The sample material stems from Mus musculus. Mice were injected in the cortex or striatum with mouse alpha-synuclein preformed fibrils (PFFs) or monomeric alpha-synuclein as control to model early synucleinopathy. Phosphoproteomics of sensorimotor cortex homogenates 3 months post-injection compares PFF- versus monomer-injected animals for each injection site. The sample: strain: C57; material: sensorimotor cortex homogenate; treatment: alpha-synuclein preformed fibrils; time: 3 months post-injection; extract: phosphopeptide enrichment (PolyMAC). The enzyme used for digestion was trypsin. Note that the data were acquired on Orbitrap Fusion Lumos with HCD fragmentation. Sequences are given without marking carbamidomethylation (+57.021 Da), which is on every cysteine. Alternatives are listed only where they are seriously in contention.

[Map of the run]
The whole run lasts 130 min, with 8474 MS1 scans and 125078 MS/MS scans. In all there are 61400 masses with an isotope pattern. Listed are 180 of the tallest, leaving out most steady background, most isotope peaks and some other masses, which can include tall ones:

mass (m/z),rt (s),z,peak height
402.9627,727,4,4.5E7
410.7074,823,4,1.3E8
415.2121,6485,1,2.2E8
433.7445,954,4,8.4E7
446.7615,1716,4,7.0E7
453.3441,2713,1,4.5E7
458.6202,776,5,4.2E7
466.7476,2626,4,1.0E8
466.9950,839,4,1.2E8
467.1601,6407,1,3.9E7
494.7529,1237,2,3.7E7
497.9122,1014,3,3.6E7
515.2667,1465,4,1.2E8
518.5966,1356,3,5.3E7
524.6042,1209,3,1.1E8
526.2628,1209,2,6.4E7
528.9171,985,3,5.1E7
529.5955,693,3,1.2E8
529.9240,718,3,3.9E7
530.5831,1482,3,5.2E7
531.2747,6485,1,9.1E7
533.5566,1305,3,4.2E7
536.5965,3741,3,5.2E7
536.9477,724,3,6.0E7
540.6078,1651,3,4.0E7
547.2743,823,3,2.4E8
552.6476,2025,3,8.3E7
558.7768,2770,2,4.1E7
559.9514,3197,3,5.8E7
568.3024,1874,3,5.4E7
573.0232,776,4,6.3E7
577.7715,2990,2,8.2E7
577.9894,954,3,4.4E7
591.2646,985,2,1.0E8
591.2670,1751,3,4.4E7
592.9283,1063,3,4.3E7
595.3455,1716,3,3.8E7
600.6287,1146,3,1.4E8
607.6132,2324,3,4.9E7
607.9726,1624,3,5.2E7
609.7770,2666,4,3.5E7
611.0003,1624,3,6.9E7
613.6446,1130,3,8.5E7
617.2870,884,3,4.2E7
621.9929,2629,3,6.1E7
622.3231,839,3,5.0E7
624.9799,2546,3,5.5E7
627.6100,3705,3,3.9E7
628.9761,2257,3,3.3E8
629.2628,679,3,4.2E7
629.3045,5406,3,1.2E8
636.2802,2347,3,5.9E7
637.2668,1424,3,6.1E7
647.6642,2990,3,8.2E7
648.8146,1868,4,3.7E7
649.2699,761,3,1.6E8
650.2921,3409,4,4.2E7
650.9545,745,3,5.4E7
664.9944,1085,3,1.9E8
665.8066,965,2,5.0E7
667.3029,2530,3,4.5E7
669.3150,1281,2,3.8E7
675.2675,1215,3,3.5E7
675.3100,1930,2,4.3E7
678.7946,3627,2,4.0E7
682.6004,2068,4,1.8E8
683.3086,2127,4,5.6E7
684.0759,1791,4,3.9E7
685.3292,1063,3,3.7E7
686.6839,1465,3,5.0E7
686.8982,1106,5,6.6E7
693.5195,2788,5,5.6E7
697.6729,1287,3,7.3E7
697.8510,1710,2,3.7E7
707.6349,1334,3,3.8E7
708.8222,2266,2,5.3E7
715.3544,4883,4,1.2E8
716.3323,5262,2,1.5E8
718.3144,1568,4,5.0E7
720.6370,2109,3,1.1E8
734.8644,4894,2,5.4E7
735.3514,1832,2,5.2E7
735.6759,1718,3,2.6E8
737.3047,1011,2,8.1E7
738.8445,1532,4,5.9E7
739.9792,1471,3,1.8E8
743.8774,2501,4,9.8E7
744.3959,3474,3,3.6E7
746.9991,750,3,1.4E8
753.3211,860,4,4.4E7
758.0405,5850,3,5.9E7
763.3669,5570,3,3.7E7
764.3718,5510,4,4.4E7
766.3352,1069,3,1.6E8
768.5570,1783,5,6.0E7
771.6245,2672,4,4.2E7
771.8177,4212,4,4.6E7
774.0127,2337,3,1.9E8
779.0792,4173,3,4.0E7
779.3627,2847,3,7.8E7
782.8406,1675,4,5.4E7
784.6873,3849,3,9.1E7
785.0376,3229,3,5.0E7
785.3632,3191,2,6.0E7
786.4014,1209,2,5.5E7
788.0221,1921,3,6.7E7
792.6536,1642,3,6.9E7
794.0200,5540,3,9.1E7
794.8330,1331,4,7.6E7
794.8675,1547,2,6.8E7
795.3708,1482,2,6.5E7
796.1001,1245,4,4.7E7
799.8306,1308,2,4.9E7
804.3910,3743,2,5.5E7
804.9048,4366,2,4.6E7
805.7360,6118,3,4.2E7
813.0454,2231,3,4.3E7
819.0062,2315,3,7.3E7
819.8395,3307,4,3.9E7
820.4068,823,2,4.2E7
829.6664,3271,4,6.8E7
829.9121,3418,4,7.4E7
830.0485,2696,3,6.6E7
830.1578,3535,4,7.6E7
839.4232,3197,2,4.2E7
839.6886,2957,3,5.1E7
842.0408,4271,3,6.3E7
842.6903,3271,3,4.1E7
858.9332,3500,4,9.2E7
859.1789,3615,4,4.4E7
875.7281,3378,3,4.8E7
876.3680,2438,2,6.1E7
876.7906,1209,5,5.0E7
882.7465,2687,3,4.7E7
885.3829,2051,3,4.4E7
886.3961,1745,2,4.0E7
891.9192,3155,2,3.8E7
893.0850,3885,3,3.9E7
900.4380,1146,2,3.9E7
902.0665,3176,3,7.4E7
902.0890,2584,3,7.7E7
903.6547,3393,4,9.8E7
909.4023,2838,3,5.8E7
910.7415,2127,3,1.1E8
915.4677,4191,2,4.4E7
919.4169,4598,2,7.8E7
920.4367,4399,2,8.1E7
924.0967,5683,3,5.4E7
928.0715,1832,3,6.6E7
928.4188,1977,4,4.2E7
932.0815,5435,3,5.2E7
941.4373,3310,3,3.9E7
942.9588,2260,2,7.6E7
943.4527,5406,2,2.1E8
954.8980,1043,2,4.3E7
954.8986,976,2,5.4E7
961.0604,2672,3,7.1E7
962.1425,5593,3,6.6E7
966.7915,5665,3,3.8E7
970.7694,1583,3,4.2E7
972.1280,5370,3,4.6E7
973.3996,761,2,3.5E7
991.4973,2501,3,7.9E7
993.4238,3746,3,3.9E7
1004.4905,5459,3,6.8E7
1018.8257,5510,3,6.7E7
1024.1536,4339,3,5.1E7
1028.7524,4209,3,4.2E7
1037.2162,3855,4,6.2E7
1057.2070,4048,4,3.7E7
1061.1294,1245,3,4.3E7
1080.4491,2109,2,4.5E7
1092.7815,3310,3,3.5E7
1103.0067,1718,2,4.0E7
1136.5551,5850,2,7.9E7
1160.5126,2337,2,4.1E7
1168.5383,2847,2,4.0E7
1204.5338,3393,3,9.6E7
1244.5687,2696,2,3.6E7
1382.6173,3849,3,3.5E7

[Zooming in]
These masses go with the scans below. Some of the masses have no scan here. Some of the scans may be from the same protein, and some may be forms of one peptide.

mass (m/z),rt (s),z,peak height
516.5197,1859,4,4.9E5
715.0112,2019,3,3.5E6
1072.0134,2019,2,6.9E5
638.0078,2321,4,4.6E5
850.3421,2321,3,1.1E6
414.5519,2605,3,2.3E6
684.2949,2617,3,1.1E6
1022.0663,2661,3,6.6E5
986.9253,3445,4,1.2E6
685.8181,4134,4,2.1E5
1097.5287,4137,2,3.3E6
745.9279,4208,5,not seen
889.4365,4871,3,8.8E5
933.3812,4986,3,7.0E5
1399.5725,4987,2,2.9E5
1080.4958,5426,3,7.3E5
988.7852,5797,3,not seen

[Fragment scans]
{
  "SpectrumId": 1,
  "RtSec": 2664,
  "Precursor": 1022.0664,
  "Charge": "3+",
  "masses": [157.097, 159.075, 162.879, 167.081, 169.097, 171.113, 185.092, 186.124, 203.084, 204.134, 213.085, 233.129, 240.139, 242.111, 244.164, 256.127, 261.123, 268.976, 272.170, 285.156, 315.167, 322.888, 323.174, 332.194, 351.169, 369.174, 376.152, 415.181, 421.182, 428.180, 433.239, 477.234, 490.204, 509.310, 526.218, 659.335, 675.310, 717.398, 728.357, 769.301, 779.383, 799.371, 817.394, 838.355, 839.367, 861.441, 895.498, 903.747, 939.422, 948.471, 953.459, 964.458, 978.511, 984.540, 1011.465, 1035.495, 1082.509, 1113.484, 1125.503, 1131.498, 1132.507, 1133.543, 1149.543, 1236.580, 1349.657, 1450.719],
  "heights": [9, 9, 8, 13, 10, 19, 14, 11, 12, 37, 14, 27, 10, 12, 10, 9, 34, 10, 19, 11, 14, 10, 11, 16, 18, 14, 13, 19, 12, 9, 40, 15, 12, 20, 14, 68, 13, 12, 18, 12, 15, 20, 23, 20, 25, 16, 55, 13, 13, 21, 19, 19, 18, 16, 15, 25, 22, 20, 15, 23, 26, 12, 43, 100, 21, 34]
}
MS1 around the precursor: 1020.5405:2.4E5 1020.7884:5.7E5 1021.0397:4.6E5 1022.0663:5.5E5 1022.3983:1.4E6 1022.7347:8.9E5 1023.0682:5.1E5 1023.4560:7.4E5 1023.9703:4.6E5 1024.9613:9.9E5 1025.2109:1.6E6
Identified fragments: {"b2+": 171.113, "y2-H2O+": 186.124, "y2+": 204.134, "internal SGP": 242.111, "y3-NH3+": 315.167, "y3+": 332.194, "internal DPY": 376.152, "b4+": 415.181, "internal YYT": 428.180, "y4+": 433.239, "y10-H3PO4++": 477.234, "y10++": 526.218, "y6+": 659.335, "b6+": 675.310, "y7-H3PO4+": 728.357, "b7+": 838.355, "b8+": 939.422, "y10-H3PO4+": 953.459}
ID: LGEDPYYTENGGGQGYS[Phospho]SGPGAS[Phospho]PETQGK picked at isotope +1 (45%); LGEDPYYTENGGGQGYSS[Phospho]GPGAS[Phospho]PETQGK picked at isotope +1 (35%); LGEDPYYTENGGGQGY[Phospho]SSGPGAS[Phospho]PETQGK picked at isotope +1 (10%)
Source protein: Hematopoietic progenitor cell antigen CD34 (Cd34, Q64314)

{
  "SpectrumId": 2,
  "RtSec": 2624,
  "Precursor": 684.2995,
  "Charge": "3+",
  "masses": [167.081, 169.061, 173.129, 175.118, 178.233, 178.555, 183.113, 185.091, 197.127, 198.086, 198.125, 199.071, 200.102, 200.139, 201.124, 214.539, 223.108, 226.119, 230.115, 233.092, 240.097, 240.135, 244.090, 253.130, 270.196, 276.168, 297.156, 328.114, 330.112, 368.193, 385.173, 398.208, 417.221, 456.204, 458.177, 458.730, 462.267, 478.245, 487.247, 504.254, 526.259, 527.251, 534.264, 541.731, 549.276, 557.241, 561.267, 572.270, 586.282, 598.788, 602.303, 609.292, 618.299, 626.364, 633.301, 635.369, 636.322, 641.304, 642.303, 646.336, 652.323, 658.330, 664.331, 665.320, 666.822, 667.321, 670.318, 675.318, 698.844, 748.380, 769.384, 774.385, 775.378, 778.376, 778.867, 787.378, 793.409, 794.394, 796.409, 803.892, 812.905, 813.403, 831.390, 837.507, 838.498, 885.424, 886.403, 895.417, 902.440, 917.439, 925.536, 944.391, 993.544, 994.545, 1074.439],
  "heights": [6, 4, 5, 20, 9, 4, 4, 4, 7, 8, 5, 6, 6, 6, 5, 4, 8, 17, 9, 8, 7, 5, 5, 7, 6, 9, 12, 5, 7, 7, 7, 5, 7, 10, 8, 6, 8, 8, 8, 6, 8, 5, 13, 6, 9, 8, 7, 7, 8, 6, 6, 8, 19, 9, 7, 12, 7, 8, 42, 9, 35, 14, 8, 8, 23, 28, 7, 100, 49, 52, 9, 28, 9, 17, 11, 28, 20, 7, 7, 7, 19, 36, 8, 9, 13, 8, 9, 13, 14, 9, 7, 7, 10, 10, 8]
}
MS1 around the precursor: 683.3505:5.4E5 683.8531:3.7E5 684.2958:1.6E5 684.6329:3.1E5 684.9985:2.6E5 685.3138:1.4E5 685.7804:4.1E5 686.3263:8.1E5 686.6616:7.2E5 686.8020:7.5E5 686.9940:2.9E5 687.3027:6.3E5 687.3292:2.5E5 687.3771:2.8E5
Identified fragments: {"y1+": 175.118, "b3-H3PO4+": 198.086, "b5-H3PO4+": 458.177, "y10++": 534.264, "y5+": 549.276, "b6-H3PO4+": 557.241, "y11++": 598.788, "y12-H2O++": 633.301, "y12++": 642.303, "b7-H3PO4+": 670.318, "y13++": 698.844, "y14++": 748.380, "y7-NH3+": 775.378, "y15-H2O++": 803.892, "y15++": 812.905, "y15++ iso1": 813.403, "b9-H3PO4+": 886.403}
ID: AGS[Phospho]MEVLSETSSSRPGGYR (99%)
Source protein: Inositol hexakisphosphate and diphosphoinositol-pentakisphosphate kinase 1 (Ppip5k1, A2ARP1)
Looks chimeric with: QTTAAAAATFSEQVGGGSGGAGR [z=3] - b2+ 230.115, y5+ 417.221, y6+ 504.254, y8+ 618.299, y9+ 675.318, y10+ 774.385, y11+ 902.440

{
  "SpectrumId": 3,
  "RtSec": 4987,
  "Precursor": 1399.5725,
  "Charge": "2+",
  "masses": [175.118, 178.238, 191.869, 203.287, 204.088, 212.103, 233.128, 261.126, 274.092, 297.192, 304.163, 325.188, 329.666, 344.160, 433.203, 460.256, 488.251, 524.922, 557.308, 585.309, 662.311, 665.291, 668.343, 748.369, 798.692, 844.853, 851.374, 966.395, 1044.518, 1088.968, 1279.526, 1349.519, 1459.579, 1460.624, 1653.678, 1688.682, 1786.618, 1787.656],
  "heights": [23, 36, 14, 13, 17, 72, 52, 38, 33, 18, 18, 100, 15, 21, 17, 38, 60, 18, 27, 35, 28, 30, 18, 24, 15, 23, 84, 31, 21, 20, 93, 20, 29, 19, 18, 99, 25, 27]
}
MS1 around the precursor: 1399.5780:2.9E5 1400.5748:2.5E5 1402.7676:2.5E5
Identified fragments: {"y1+": 175.118, "y2+": 304.163, "internal PNL": 325.188, "b3-H2O+": 344.160, "y3+": 433.203, "internal YPNL": 488.251, "y5+": 665.291, "internal PYPNLY": 748.369, "y14-H3PO4++": 844.853, "y6+": 851.374, "y7+": 966.395, "y10+": 1279.526, "y14-H3PO4+": 1688.682}
ID: YTPYPNLYPDQS[Phospho]PSEDWTMEER (90%)
Source protein: H(+)/Cl(-) exchange transporter 6 (Clcn6, O35454)

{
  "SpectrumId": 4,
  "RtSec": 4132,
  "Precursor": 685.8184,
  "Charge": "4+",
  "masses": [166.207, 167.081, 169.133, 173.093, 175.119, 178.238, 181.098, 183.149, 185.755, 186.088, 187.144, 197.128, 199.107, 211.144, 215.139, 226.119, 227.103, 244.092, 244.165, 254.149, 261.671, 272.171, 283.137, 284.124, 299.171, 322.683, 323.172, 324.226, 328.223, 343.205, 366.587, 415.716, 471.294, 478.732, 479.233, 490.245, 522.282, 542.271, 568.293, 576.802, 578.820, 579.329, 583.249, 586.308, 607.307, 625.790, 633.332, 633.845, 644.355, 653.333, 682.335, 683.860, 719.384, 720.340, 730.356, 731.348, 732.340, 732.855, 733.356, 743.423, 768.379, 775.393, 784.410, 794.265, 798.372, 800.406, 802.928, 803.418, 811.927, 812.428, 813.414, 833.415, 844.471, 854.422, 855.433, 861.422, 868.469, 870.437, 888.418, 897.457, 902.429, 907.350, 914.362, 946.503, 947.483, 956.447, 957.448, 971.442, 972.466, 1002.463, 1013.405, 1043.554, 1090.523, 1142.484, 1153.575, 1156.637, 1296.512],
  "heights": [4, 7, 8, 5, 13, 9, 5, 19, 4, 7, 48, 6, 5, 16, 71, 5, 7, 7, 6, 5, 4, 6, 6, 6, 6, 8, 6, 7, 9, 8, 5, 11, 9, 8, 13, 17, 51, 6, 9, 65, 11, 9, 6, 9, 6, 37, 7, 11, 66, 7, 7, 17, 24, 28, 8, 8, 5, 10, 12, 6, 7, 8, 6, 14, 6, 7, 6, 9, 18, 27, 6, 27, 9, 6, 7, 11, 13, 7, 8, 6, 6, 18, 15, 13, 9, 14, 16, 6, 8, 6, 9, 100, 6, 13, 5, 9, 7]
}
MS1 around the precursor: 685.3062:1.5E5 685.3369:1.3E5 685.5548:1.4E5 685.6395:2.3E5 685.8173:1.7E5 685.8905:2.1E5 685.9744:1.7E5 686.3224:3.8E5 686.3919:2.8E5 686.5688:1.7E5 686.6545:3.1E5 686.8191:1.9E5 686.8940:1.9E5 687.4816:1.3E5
Identified fragments: {"y1+": 175.119, "b3-H2O+": 244.092, "internal PVG": 254.149, "internal LGQ": 299.171, "y7++": 415.716, "y4+": 490.245, "y11-H3PO4++": 576.802, "y11++": 625.790, "y12++": 682.335, "y13-H3PO4++": 683.860, "y14-H3PO4++": 719.384, "y13++": 732.855, "y13++ iso1": 733.356, "y14++": 768.379, "b8+": 794.265, "y16-H3PO4++": 811.927, "y7-H2O+": 812.428, "y7-NH3+": 813.414, "y17-H3PO4++": 868.469, "b9+": 907.350}
ID: SSSCGDAELLGQATLPVGS[Phospho]PSRPMSR (80%); SSSCGDAELLGQATLPVGSPS[Phospho]RPMSR (10%)
Source protein: Phospholipid transfer protein C2CD2L (C2cd2l, Q80X80)
Looks chimeric with: TIIPLISQCTPK [z=2] - b2+ 215.139, y2+ 244.165, b3+ 328.223, y6+ 720.340, y7+ 833.415, y8+ 946.503, y9+ 1043.554, y10+ 1156.637

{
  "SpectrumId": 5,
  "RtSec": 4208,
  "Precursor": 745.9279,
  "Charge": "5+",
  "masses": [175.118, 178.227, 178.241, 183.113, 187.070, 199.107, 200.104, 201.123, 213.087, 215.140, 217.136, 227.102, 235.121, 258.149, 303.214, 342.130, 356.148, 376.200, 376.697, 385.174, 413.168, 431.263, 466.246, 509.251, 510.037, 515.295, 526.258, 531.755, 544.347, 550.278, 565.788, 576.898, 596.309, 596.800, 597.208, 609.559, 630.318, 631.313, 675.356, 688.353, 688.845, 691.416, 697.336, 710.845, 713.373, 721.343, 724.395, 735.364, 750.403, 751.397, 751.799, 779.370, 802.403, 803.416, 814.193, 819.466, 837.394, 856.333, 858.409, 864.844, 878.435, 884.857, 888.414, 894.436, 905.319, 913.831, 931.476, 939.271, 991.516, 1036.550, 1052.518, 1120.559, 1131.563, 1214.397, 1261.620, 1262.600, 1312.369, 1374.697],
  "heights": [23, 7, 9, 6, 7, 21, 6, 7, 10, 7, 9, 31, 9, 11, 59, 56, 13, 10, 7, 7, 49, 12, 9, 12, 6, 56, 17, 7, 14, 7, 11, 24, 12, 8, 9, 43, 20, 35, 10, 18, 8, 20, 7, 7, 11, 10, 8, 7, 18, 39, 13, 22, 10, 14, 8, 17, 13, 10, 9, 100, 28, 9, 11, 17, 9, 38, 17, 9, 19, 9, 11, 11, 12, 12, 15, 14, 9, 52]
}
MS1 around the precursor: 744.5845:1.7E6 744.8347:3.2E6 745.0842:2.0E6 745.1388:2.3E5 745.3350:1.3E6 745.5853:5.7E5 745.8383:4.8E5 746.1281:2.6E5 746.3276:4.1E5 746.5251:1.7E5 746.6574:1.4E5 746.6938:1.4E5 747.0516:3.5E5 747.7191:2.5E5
Identified fragments: {"y1+": 175.118, "internal DA": 187.070, "internal PE-CO": 199.107, "internal QA": 200.104, "internal DP": 213.087, "a2+": 217.136, "internal PE": 227.102, "y4++": 258.149, "y2+": 303.214, "internal PED": 342.130, "internal PEDA": 413.168, "b9++": 466.246, "y4+": 515.295, "b10++": 531.755, "b5+": 550.278, "y15+++": 609.559, "y5+": 630.318, "b12++": 631.313, "y13-H3PO4++": 751.799, "b8+": 803.416, "b16++": 858.409, "y15-H3PO4++": 864.844, "y7+": 888.414, "y15-NH3++": 905.319, "y15++": 913.831, "b9+": 931.476, "b12+": 1261.620, "b13+": 1374.697}
ID: MLPHAPGVQMQAIPEDAIPEES[Phospho]GDEDEEDPDKR (90%)
Source protein: Histone deacetylase 1 (Hdac1, O09106)

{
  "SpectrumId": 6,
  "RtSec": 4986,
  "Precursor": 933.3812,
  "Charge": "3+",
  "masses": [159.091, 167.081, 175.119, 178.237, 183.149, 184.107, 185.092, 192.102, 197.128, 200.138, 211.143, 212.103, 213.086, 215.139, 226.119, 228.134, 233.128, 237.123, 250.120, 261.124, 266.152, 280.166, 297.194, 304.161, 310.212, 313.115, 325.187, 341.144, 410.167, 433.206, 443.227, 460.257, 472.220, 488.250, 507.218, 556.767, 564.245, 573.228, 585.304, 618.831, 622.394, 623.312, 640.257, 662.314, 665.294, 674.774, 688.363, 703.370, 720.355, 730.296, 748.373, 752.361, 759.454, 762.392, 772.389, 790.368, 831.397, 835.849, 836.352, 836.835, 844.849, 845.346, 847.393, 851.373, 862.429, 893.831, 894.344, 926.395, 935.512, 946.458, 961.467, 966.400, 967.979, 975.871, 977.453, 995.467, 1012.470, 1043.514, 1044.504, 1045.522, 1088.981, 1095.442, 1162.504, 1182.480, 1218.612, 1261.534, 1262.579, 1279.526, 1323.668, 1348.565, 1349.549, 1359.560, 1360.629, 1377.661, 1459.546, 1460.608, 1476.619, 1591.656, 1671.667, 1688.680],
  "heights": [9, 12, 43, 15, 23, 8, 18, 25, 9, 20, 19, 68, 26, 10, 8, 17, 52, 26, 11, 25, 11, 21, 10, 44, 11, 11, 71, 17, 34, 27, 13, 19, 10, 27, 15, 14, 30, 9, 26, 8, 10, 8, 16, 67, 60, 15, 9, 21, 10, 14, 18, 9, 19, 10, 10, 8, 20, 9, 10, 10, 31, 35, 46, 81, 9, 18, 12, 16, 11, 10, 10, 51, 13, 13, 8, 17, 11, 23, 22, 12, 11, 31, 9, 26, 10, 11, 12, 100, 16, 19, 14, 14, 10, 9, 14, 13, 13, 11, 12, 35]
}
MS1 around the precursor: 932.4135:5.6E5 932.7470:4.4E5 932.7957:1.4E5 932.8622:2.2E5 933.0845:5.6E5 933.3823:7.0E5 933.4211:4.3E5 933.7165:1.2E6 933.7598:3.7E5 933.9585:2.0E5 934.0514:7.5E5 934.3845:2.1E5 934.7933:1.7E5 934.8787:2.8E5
Same neutral mass as scan 3, at another charge and at about the same time. The peaks in common include that scan's y1+, y2+, y3+, y5+, y6+, y7+ and y10+.
Identified fragments: {"Imm-W": 159.091, "y1+": 175.119, "a2+": 237.123, "y2+": 304.161, "internal PNL": 325.187, "internal PDQ": 341.144, "y3+": 433.206, "internal PYPN": 472.220, "internal YPNL": 488.250, "b4-H2O+": 507.218, "y4+": 564.245, "internal PYPNL": 585.304, "y5+": 665.294, "y11-H3PO4++": 674.774, "internal PYPNLY": 748.373, "b7-H2O+": 831.397, "y14-H3PO4++": 844.849, "y20+++": 845.346, "y6+": 851.373, "y14++": 893.831, "y7+": 966.400, "b8+": 1012.470, "y8+": 1095.442, "y9+": 1182.480, "y10+": 1279.526, "y11-H3PO4+": 1348.565, "y12-H3PO4+": 1476.619, "y14-H3PO4+": 1688.680}
ID: YTPYPNLYPDQS[Phospho]PSEDWTMEER (98%)
Source protein: H(+)/Cl(-) exchange transporter 6 (Clcn6, O35454)

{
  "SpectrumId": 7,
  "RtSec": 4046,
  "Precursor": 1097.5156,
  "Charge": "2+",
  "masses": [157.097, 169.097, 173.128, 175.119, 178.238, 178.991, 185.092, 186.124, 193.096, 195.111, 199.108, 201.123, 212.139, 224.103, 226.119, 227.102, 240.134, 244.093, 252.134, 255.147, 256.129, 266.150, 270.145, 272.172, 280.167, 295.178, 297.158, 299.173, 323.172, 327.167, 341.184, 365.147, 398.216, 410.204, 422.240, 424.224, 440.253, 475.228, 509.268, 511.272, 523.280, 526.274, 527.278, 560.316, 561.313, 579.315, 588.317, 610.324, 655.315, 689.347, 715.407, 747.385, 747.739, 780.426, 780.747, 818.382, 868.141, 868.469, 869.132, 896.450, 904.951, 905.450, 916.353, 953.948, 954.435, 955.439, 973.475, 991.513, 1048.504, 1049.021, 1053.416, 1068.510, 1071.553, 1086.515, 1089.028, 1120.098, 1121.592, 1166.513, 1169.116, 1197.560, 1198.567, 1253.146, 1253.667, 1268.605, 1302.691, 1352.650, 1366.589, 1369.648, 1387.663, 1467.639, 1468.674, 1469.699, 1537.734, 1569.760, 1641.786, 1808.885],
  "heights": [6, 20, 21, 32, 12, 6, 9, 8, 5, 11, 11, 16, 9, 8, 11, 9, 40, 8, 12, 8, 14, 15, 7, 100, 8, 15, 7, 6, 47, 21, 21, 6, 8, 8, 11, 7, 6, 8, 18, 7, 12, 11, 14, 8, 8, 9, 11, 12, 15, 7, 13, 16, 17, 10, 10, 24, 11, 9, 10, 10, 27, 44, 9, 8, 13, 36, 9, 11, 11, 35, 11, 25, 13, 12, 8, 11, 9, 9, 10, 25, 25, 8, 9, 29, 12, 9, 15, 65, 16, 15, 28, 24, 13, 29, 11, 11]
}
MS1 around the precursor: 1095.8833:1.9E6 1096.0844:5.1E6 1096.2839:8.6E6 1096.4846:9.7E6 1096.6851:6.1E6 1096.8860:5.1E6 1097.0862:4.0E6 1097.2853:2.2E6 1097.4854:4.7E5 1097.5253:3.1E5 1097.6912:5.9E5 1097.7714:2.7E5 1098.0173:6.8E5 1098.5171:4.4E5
Identified fragments: {"internal SP-CO": 157.097, "internal PA": 169.097, "a2+": 173.128, "y1+": 175.119, "internal SP": 185.092, "b2+": 201.123, "internal PAA": 240.134, "y2-NH3+": 255.147, "internal SPA": 256.129, "b3-H2O+": 270.145, "y2+": 272.172, "internal SPAA": 327.167, "internal PAAT": 341.184, "y4-H3PO4+": 398.216, "internal PAATV": 440.253, "b6-H2O+": 509.268, "y5-H3PO4+": 526.274, "b6+": 527.278, "b7-H2O+": 610.324, "y6-H3PO4+": 655.315, "y7-H3PO4+": 818.382, "y17-H3PO4++": 904.951, "y17-H3PO4++ iso1": 905.450, "y7+": 916.353, "y17++": 953.948, "y8-H3PO4+": 955.439, "prec-H3PO4++": 1048.504, "y8+": 1053.416, "y9-H3PO4+": 1068.510, "y9+": 1166.513, "y10-H3PO4+": 1197.560, "y10-H3PO4+ iso1": 1198.567, "y11-H3PO4+": 1268.605, "y11+": 1366.589, "y12-H3PO4+": 1369.648, "y12+": 1467.639, "y14-H3PO4+": 1569.760, "y17-H3PO4+": 1808.885}
ID: SLSPAATVTAELHYEQGS[Phospho]PR (99%)
Source protein: Phospholipid transfer protein C2CD2L (C2cd2l, Q80X80)

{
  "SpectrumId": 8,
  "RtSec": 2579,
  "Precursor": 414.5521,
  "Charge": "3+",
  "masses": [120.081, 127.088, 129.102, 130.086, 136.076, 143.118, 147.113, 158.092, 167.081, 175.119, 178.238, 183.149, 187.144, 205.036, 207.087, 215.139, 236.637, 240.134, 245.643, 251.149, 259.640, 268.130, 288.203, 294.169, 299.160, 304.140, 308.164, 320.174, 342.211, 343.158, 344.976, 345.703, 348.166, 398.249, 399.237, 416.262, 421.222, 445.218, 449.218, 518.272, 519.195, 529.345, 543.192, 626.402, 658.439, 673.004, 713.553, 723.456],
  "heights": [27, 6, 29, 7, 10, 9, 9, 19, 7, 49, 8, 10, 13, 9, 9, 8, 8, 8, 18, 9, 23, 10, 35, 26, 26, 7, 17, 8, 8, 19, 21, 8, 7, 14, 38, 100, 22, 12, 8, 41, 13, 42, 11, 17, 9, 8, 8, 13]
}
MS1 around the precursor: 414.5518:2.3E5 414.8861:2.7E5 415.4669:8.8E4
Identified fragments: {"y1-NH3+": 158.092, "y1+": 175.119, "a2+": 187.144, "b2+": 215.139, "internal LH": 251.149, "b5-H3PO4++": 259.640, "y2+": 288.203, "b6-H3PO4++": 308.164, "y3-H2O+": 398.249, "y3-NH3+": 399.237, "y3+": 416.262, "b4-H3PO4+": 421.222, "b5-H3PO4+": 518.272, "b4+": 519.195, "y4+": 529.345, "y5+": 626.402, "y6+": 723.456}
ID: TLHS[Phospho]PPLQLR (80%); T[Phospho]LHSPPLQLR (15%)
Source protein: Inositol hexakisphosphate and diphosphoinositol-pentakisphosphate kinase 1 (Ppip5k1, A2ARP1)

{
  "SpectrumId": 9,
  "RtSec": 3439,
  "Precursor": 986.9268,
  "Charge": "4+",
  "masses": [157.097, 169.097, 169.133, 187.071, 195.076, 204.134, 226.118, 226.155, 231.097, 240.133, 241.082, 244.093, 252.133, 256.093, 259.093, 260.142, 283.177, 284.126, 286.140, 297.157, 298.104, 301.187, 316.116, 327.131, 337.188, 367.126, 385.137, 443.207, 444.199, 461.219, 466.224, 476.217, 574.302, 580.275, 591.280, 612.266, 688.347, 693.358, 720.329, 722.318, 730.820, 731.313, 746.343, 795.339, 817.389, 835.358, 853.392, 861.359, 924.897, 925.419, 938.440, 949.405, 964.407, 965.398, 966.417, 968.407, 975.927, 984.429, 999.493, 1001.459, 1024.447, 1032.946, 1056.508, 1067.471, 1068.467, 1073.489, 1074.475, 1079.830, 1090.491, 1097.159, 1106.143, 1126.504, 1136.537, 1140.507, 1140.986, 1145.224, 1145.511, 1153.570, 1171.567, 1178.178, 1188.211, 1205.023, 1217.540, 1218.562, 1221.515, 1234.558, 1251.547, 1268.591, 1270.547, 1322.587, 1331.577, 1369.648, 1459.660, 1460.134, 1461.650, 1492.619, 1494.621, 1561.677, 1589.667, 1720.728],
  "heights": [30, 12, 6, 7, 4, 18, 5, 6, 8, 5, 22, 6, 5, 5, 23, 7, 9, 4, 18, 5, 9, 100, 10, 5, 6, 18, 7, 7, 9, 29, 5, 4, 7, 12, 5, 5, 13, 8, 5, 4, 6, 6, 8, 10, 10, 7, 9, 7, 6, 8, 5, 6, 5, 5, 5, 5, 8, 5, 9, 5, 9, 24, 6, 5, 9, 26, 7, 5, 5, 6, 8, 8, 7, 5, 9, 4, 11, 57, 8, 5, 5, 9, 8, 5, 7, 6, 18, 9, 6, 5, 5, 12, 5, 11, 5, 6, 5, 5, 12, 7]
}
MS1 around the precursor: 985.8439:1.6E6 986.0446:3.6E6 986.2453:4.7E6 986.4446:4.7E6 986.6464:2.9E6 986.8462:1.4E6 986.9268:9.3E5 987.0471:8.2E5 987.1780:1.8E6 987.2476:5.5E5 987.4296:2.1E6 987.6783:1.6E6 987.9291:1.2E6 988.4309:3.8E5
Identified fragments: {"b2+": 157.097, "y2+": 204.134, "internal PAG": 226.118, "internal APA": 240.133, "y3-H2O+": 283.177, "b3+": 286.140, "internal APAG": 297.157, "internal EEG-H2O": 298.104, "y3+": 301.187, "internal EEG": 316.116, "y4-H2O+": 443.207, "y4+": 461.219, "internal MKTD": 476.217, "y5+": 574.302, "b7-H2O+": 612.266, "y6+": 688.347, "y7+": 817.389, "y9-H3PO4+": 999.493, "y10-H3PO4+": 1056.508, "y11-H3PO4+": 1153.570, "y11+": 1251.547, "y12-H3PO4+": 1268.591, "y13-H3PO4+": 1369.648}
ID: GVEEGSAPAGCGFRPASSENEEMKTDPGS[Phospho]IENLCPGK (90%)
Source protein: Inositol hexakisphosphate and diphosphoinositol-pentakisphosphate kinase 1 (Ppip5k1, A2ARP1)

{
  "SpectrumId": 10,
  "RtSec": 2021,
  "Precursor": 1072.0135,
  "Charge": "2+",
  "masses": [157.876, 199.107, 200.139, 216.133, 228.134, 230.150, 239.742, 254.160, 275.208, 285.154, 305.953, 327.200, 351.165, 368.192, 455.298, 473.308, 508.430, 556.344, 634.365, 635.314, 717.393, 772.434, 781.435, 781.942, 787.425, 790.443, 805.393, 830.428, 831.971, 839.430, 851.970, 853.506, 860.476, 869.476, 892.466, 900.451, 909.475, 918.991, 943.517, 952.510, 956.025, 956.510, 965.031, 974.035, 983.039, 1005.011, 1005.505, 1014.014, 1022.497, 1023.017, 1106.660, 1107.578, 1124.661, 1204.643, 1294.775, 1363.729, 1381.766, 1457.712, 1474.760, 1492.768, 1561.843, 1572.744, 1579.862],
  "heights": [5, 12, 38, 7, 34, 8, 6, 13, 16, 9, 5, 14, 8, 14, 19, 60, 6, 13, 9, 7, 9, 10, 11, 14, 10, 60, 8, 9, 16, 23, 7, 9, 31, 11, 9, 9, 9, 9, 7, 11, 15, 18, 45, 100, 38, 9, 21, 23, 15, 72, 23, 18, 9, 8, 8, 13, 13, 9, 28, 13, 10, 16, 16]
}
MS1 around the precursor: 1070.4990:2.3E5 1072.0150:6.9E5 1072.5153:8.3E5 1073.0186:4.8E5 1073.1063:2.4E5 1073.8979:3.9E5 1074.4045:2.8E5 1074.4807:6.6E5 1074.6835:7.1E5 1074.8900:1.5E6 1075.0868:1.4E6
Identified fragments: {"internal PT": 199.107, "a2+": 200.139, "b2+": 228.134, "internal TK": 230.150, "internal PR": 254.160, "y2+": 275.208, "b3+": 285.154, "internal PTK": 327.200, "b4-H3PO4+": 368.192, "y4-H2O+": 455.298, "y4+": 473.308, "y5-H3PO4+": 556.344, "y15-H3PO4++": 790.443, "y15-H2O++": 830.428, "y15++": 839.430, "y8-H3PO4+": 853.506, "prec-H3PO4++": 1023.017, "y10-H3PO4+": 1106.660, "y10+": 1204.643, "y13-H3PO4+": 1381.766, "b15-H3PO4+": 1572.744}
ID: NLGT[Phospho]PTSSTPRPSIT[Phospho]PTKK (90%)
Source protein: Phospholipid transfer protein C2CD2L (C2cd2l, Q80X80)

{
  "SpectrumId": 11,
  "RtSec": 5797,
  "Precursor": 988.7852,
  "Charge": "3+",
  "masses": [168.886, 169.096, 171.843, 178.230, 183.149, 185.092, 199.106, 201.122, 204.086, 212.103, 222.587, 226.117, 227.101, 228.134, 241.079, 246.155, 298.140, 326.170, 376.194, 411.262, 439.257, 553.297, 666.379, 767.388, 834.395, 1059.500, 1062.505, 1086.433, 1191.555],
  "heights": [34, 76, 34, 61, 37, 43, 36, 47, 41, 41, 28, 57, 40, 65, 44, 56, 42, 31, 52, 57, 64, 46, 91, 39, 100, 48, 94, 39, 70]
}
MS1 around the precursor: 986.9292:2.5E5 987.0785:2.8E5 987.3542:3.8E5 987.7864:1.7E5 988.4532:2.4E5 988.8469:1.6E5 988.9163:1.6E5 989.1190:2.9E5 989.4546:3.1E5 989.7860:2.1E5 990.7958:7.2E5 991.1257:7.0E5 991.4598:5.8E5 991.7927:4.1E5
Identified fragments: {"a2+": 185.092, "b3+": 326.170, "y3+": 376.194, "a4+": 411.262, "b4+": 439.257, "b5+": 553.297, "b6+": 666.379, "y7+": 834.395, "y9+": 1062.505, "y10+": 1191.555}
ID: [Gln->pyro-Glu]-QTLINIPALNDSDS[Phospho]EVEDISEIESNR (50%); [Gln->pyro-Glu]-QTLINIPALNDS[Phospho]DSEVEDISEIESNR (40%)
Source protein: Tight junction protein 2 (Tjp2, Q9Z0U1)

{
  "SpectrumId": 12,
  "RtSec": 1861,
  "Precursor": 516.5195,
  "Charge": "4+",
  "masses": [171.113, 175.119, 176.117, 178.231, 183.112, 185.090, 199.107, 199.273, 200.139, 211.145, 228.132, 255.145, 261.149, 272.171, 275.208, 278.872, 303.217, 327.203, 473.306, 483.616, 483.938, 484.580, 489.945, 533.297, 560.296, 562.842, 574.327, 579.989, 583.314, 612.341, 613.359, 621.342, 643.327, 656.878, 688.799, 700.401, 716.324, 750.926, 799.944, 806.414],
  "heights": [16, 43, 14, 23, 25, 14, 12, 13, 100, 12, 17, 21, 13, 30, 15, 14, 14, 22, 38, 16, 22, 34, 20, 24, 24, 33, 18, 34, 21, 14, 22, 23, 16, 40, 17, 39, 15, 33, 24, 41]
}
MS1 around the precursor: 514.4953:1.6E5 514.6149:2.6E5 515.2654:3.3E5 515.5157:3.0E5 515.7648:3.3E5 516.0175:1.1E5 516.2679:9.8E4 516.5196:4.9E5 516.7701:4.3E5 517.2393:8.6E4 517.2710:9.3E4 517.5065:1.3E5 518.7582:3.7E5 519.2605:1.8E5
Against scan 10, the neutral mass is about 79.96 Da lighter. Shared peaks include that scan's b2+, y2+ and y4+.
Identified fragments: {"a2+": 200.139, "b2+": 228.132, "y2+": 275.208, "internal PTK": 327.203, "y4+": 473.306, "y15+++": 533.297, "y10++": 562.842, "y11++": 613.359, "y12++": 656.878, "b13++": 688.799, "y13++": 700.401, "y14++": 750.926}
ID: NLGT[Phospho]PTSSTPRPSITPTKK (95%)
Source protein: Phospholipid transfer protein C2CD2L (C2cd2l, Q80X80)

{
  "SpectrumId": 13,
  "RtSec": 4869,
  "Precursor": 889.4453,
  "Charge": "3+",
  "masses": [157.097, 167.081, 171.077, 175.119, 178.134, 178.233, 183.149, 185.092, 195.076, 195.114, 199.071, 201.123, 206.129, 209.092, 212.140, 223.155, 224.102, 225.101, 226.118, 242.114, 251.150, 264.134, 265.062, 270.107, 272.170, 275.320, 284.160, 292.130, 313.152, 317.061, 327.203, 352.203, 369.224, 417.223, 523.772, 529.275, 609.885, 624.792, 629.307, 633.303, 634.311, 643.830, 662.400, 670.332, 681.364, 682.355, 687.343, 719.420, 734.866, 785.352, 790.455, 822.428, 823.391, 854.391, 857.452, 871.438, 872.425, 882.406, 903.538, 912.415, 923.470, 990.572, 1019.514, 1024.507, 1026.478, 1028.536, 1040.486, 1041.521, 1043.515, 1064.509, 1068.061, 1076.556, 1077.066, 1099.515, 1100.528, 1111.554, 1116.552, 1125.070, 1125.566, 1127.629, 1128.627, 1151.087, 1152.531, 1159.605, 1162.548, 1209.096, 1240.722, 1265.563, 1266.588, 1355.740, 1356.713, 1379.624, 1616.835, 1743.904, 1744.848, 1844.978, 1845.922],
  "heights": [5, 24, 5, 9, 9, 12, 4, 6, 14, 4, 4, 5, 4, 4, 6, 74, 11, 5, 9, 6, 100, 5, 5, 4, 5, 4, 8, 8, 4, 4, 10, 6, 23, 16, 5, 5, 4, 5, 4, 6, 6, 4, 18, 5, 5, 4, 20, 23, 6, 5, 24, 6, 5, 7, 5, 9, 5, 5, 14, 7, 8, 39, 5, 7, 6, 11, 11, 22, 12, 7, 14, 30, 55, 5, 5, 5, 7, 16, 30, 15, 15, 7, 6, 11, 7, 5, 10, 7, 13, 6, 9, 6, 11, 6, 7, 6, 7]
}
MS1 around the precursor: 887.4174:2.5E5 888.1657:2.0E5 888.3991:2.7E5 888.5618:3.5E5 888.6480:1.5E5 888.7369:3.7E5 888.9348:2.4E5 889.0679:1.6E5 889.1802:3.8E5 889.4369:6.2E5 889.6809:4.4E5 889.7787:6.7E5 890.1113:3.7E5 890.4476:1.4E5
Identified fragments: {"y1+": 175.119, "internal PP": 195.114, "internal SI": 201.123, "a2+": 223.155, "internal AGP": 226.118, "b2+": 251.150, "y2+": 272.170, "y3-NH3+": 352.203, "y3+": 369.224, "b4-H3PO4+": 417.223, "y6+": 662.400, "y7+": 719.420, "y8+": 790.455, "b15++": 882.406, "y9+": 903.538, "y10+": 990.572, "y19-NH3++": 1019.514, "y20-NH3++": 1068.061, "y20++": 1076.556, "y20++ iso1": 1077.066, "y11+": 1127.629, "y11+ iso1": 1128.627, "y22-H3PO4++": 1159.605, "y12+": 1240.722, "y13+": 1355.740, "y16+": 1743.904}
ID: HLPS[Phospho]PPLTQEMDLHSIAGPPVPPR (95%)
Source protein: Son of sevenless homolog 1 (Sos1, Q62245)

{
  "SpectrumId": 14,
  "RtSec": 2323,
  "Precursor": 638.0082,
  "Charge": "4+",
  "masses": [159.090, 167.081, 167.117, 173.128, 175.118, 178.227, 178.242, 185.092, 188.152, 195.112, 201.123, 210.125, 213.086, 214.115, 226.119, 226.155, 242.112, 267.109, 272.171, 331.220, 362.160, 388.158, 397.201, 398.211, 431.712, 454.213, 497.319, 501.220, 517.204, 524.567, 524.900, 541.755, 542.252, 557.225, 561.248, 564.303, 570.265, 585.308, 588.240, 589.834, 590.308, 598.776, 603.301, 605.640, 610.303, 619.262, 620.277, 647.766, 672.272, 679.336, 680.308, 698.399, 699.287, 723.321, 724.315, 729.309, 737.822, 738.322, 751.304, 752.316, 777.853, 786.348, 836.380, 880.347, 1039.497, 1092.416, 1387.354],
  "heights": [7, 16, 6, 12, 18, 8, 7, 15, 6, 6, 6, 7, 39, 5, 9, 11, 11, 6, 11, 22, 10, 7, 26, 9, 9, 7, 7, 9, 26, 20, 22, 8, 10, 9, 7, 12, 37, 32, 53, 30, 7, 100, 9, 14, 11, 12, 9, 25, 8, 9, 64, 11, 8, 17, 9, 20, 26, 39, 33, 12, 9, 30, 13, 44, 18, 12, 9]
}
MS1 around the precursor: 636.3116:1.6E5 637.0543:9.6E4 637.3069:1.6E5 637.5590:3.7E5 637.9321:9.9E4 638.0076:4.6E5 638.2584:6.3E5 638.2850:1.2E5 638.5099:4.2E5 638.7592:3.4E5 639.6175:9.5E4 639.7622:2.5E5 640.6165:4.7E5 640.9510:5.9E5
Identified fragments: {"internal PS-H2O": 167.081, "y1+": 175.118, "internal PS": 185.092, "internal PD": 213.086, "internal HE": 267.109, "y2+": 331.220, "b3+": 388.158, "y6++": 397.201, "y7-H3PO4++": 431.712, "b4+": 517.204, "y9-H3PO4++": 541.755, "y9-H3PO4++ iso1": 542.252, "y14+++": 557.225, "y10-H3PO4++": 570.265, "b5+": 588.240, "y11-H3PO4++": 598.776, "y11++": 647.766, "y12-H3PO4++": 680.308, "y13-H3PO4++": 737.822, "y13-H3PO4++ iso1": 738.322, "b6+": 751.304, "y14-H3PO4++": 786.348, "b7+": 880.347, "b9+": 1092.416}
ID: SYHEAYEPDYGGGYS[Phospho]PSYDRR (99%)
Source protein: Tight junction protein 2 (Tjp2, Q9Z0U1)

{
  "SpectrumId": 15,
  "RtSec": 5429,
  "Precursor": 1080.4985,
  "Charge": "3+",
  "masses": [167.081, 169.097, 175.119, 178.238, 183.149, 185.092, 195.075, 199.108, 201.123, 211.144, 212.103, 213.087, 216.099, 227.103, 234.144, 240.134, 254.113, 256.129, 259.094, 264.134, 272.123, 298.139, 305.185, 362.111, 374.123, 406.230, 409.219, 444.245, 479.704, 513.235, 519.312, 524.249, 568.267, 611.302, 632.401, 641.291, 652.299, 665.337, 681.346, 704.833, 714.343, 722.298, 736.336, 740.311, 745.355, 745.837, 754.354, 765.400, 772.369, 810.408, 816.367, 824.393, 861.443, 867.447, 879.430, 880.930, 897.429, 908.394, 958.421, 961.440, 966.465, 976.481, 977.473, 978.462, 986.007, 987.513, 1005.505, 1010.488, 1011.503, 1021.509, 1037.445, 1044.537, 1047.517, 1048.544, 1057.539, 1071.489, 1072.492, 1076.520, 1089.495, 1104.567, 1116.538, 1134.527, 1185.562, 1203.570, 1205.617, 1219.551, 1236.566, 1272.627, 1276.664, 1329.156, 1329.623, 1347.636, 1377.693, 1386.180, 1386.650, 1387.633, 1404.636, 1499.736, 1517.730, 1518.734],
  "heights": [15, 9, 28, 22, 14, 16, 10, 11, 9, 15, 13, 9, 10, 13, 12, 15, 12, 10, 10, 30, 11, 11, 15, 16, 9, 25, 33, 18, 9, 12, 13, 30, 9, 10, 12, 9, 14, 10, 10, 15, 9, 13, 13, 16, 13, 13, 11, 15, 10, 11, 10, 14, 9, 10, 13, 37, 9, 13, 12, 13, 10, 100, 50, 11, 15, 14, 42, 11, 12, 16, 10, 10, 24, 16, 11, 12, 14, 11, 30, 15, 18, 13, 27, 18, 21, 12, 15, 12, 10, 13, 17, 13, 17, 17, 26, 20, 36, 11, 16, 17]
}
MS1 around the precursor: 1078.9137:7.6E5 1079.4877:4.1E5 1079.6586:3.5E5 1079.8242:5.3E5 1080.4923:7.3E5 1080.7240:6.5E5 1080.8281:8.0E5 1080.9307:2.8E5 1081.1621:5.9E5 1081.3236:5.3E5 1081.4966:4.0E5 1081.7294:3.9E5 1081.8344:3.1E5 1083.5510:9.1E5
Identified fragments: {"y1+": 175.119, "b2+": 216.099, "y4-NH3++": 254.113, "y3+": 409.219, "b6-NH3+": 513.235, "y4+": 524.249, "b7-NH3+": 641.291, "y5+": 652.299, "y7+": 879.430, "y8+": 976.481, "y9+": 1047.517, "b11-H2O+": 1071.489, "b11-H2O+ iso1": 1072.492, "b11+": 1089.495, "y10-H3PO4+": 1116.538, "y11-H3PO4+": 1203.570, "b12-NH3+": 1219.551, "b12+": 1236.566, "y13-H3PO4+": 1347.636, "y14-H3PO4+": 1404.636, "y15-H3PO4+": 1517.730, "y15-H3PO4+ iso1": 1518.734}
ID: QSGLGSQCTGLFSTTVLGGSSS[Phospho]APNLQDYAR (85%); QSGLGSQCTGLFSTTVLGGSS[Phospho]SAPNLQDYAR (10%)
Source protein: Inositol hexakisphosphate and diphosphoinositol-pentakisphosphate kinase 1 (Ppip5k1, A2ARP1)

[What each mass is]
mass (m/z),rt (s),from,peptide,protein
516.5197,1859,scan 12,NLGT[Phospho]PTSSTPRPSITPTKK,C2cd2l
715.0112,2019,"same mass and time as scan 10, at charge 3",NLGT[Phospho]PTSSTPRPSIT[Phospho]PTKK,C2cd2l
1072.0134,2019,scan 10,NLGT[Phospho]PTSSTPRPSIT[Phospho]PTKK,C2cd2l
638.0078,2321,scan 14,SYHEAYEPDYGGGYS[Phospho]PSYDRR,Tjp2
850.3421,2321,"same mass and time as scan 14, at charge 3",SYHEAYEPDYGGGYS[Phospho]PSYDRR,Tjp2
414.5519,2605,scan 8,TLHS[Phospho]PPLQLR (site uncertain),Ppip5k1
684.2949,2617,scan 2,AGS[Phospho]MEVLSETSSSRPGGYR,Ppip5k1
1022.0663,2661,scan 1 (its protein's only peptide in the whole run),LGEDPYYTENGGGQGYS[Phospho]SGPGAS[Phospho]PETQGK picked at isotope +1 (site uncertain),Cd34 (rests on one peptide)
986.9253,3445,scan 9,GVEEGSAPAGCGFRPASSENEEMKTDPGS[Phospho]IENLCPGK,Ppip5k1
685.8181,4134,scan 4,SSSCGDAELLGQATLPVGS[Phospho]PSRPMSR (site uncertain),C2cd2l
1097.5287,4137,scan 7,SLSPAATVTAELHYEQGS[Phospho]PR,C2cd2l
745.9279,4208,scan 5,MLPHAPGVQMQAIPEDAIPEES[Phospho]GDEDEEDPDKR,Hdac1
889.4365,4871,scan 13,HLPS[Phospho]PPLTQEMDLHSIAGPPVPPR,Sos1
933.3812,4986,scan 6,YTPYPNLYPDQS[Phospho]PSEDWTMEER,Clcn6
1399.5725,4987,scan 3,YTPYPNLYPDQS[Phospho]PSEDWTMEER,Clcn6
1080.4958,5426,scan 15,QSGLGSQCTGLFSTTVLGGSSS[Phospho]APNLQDYAR (site uncertain),Ppip5k1
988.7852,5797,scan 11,[Gln->pyro-Glu]-QTLINIPALNDSDS[Phospho]EVEDISEIESNR (site uncertain),Tjp2

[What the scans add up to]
- Scans 2, 8, 9 and 15: 4 peptides of Inositol hexakisphosphate and diphosphoinositol-pentakisphosphate kinase 1 (Ppip5k1, A2ARP1). These scans cover residues 911-947, 980-998, 1011-1041 and 1144-1153 of its 1436 residues.
- Scans 4, 7, 10 and 12: 3 peptides of Phospholipid transfer protein C2CD2L (C2cd2l, Q80X80). These scans cover residues 356-381 and 394-432 of its 706 residues.
- Scans 11 and 14: 2 peptides of Tight junction protein 2 (Tjp2, Q9Z0U1). These scans cover residues 225-245 and 367-392 of its 1167 residues.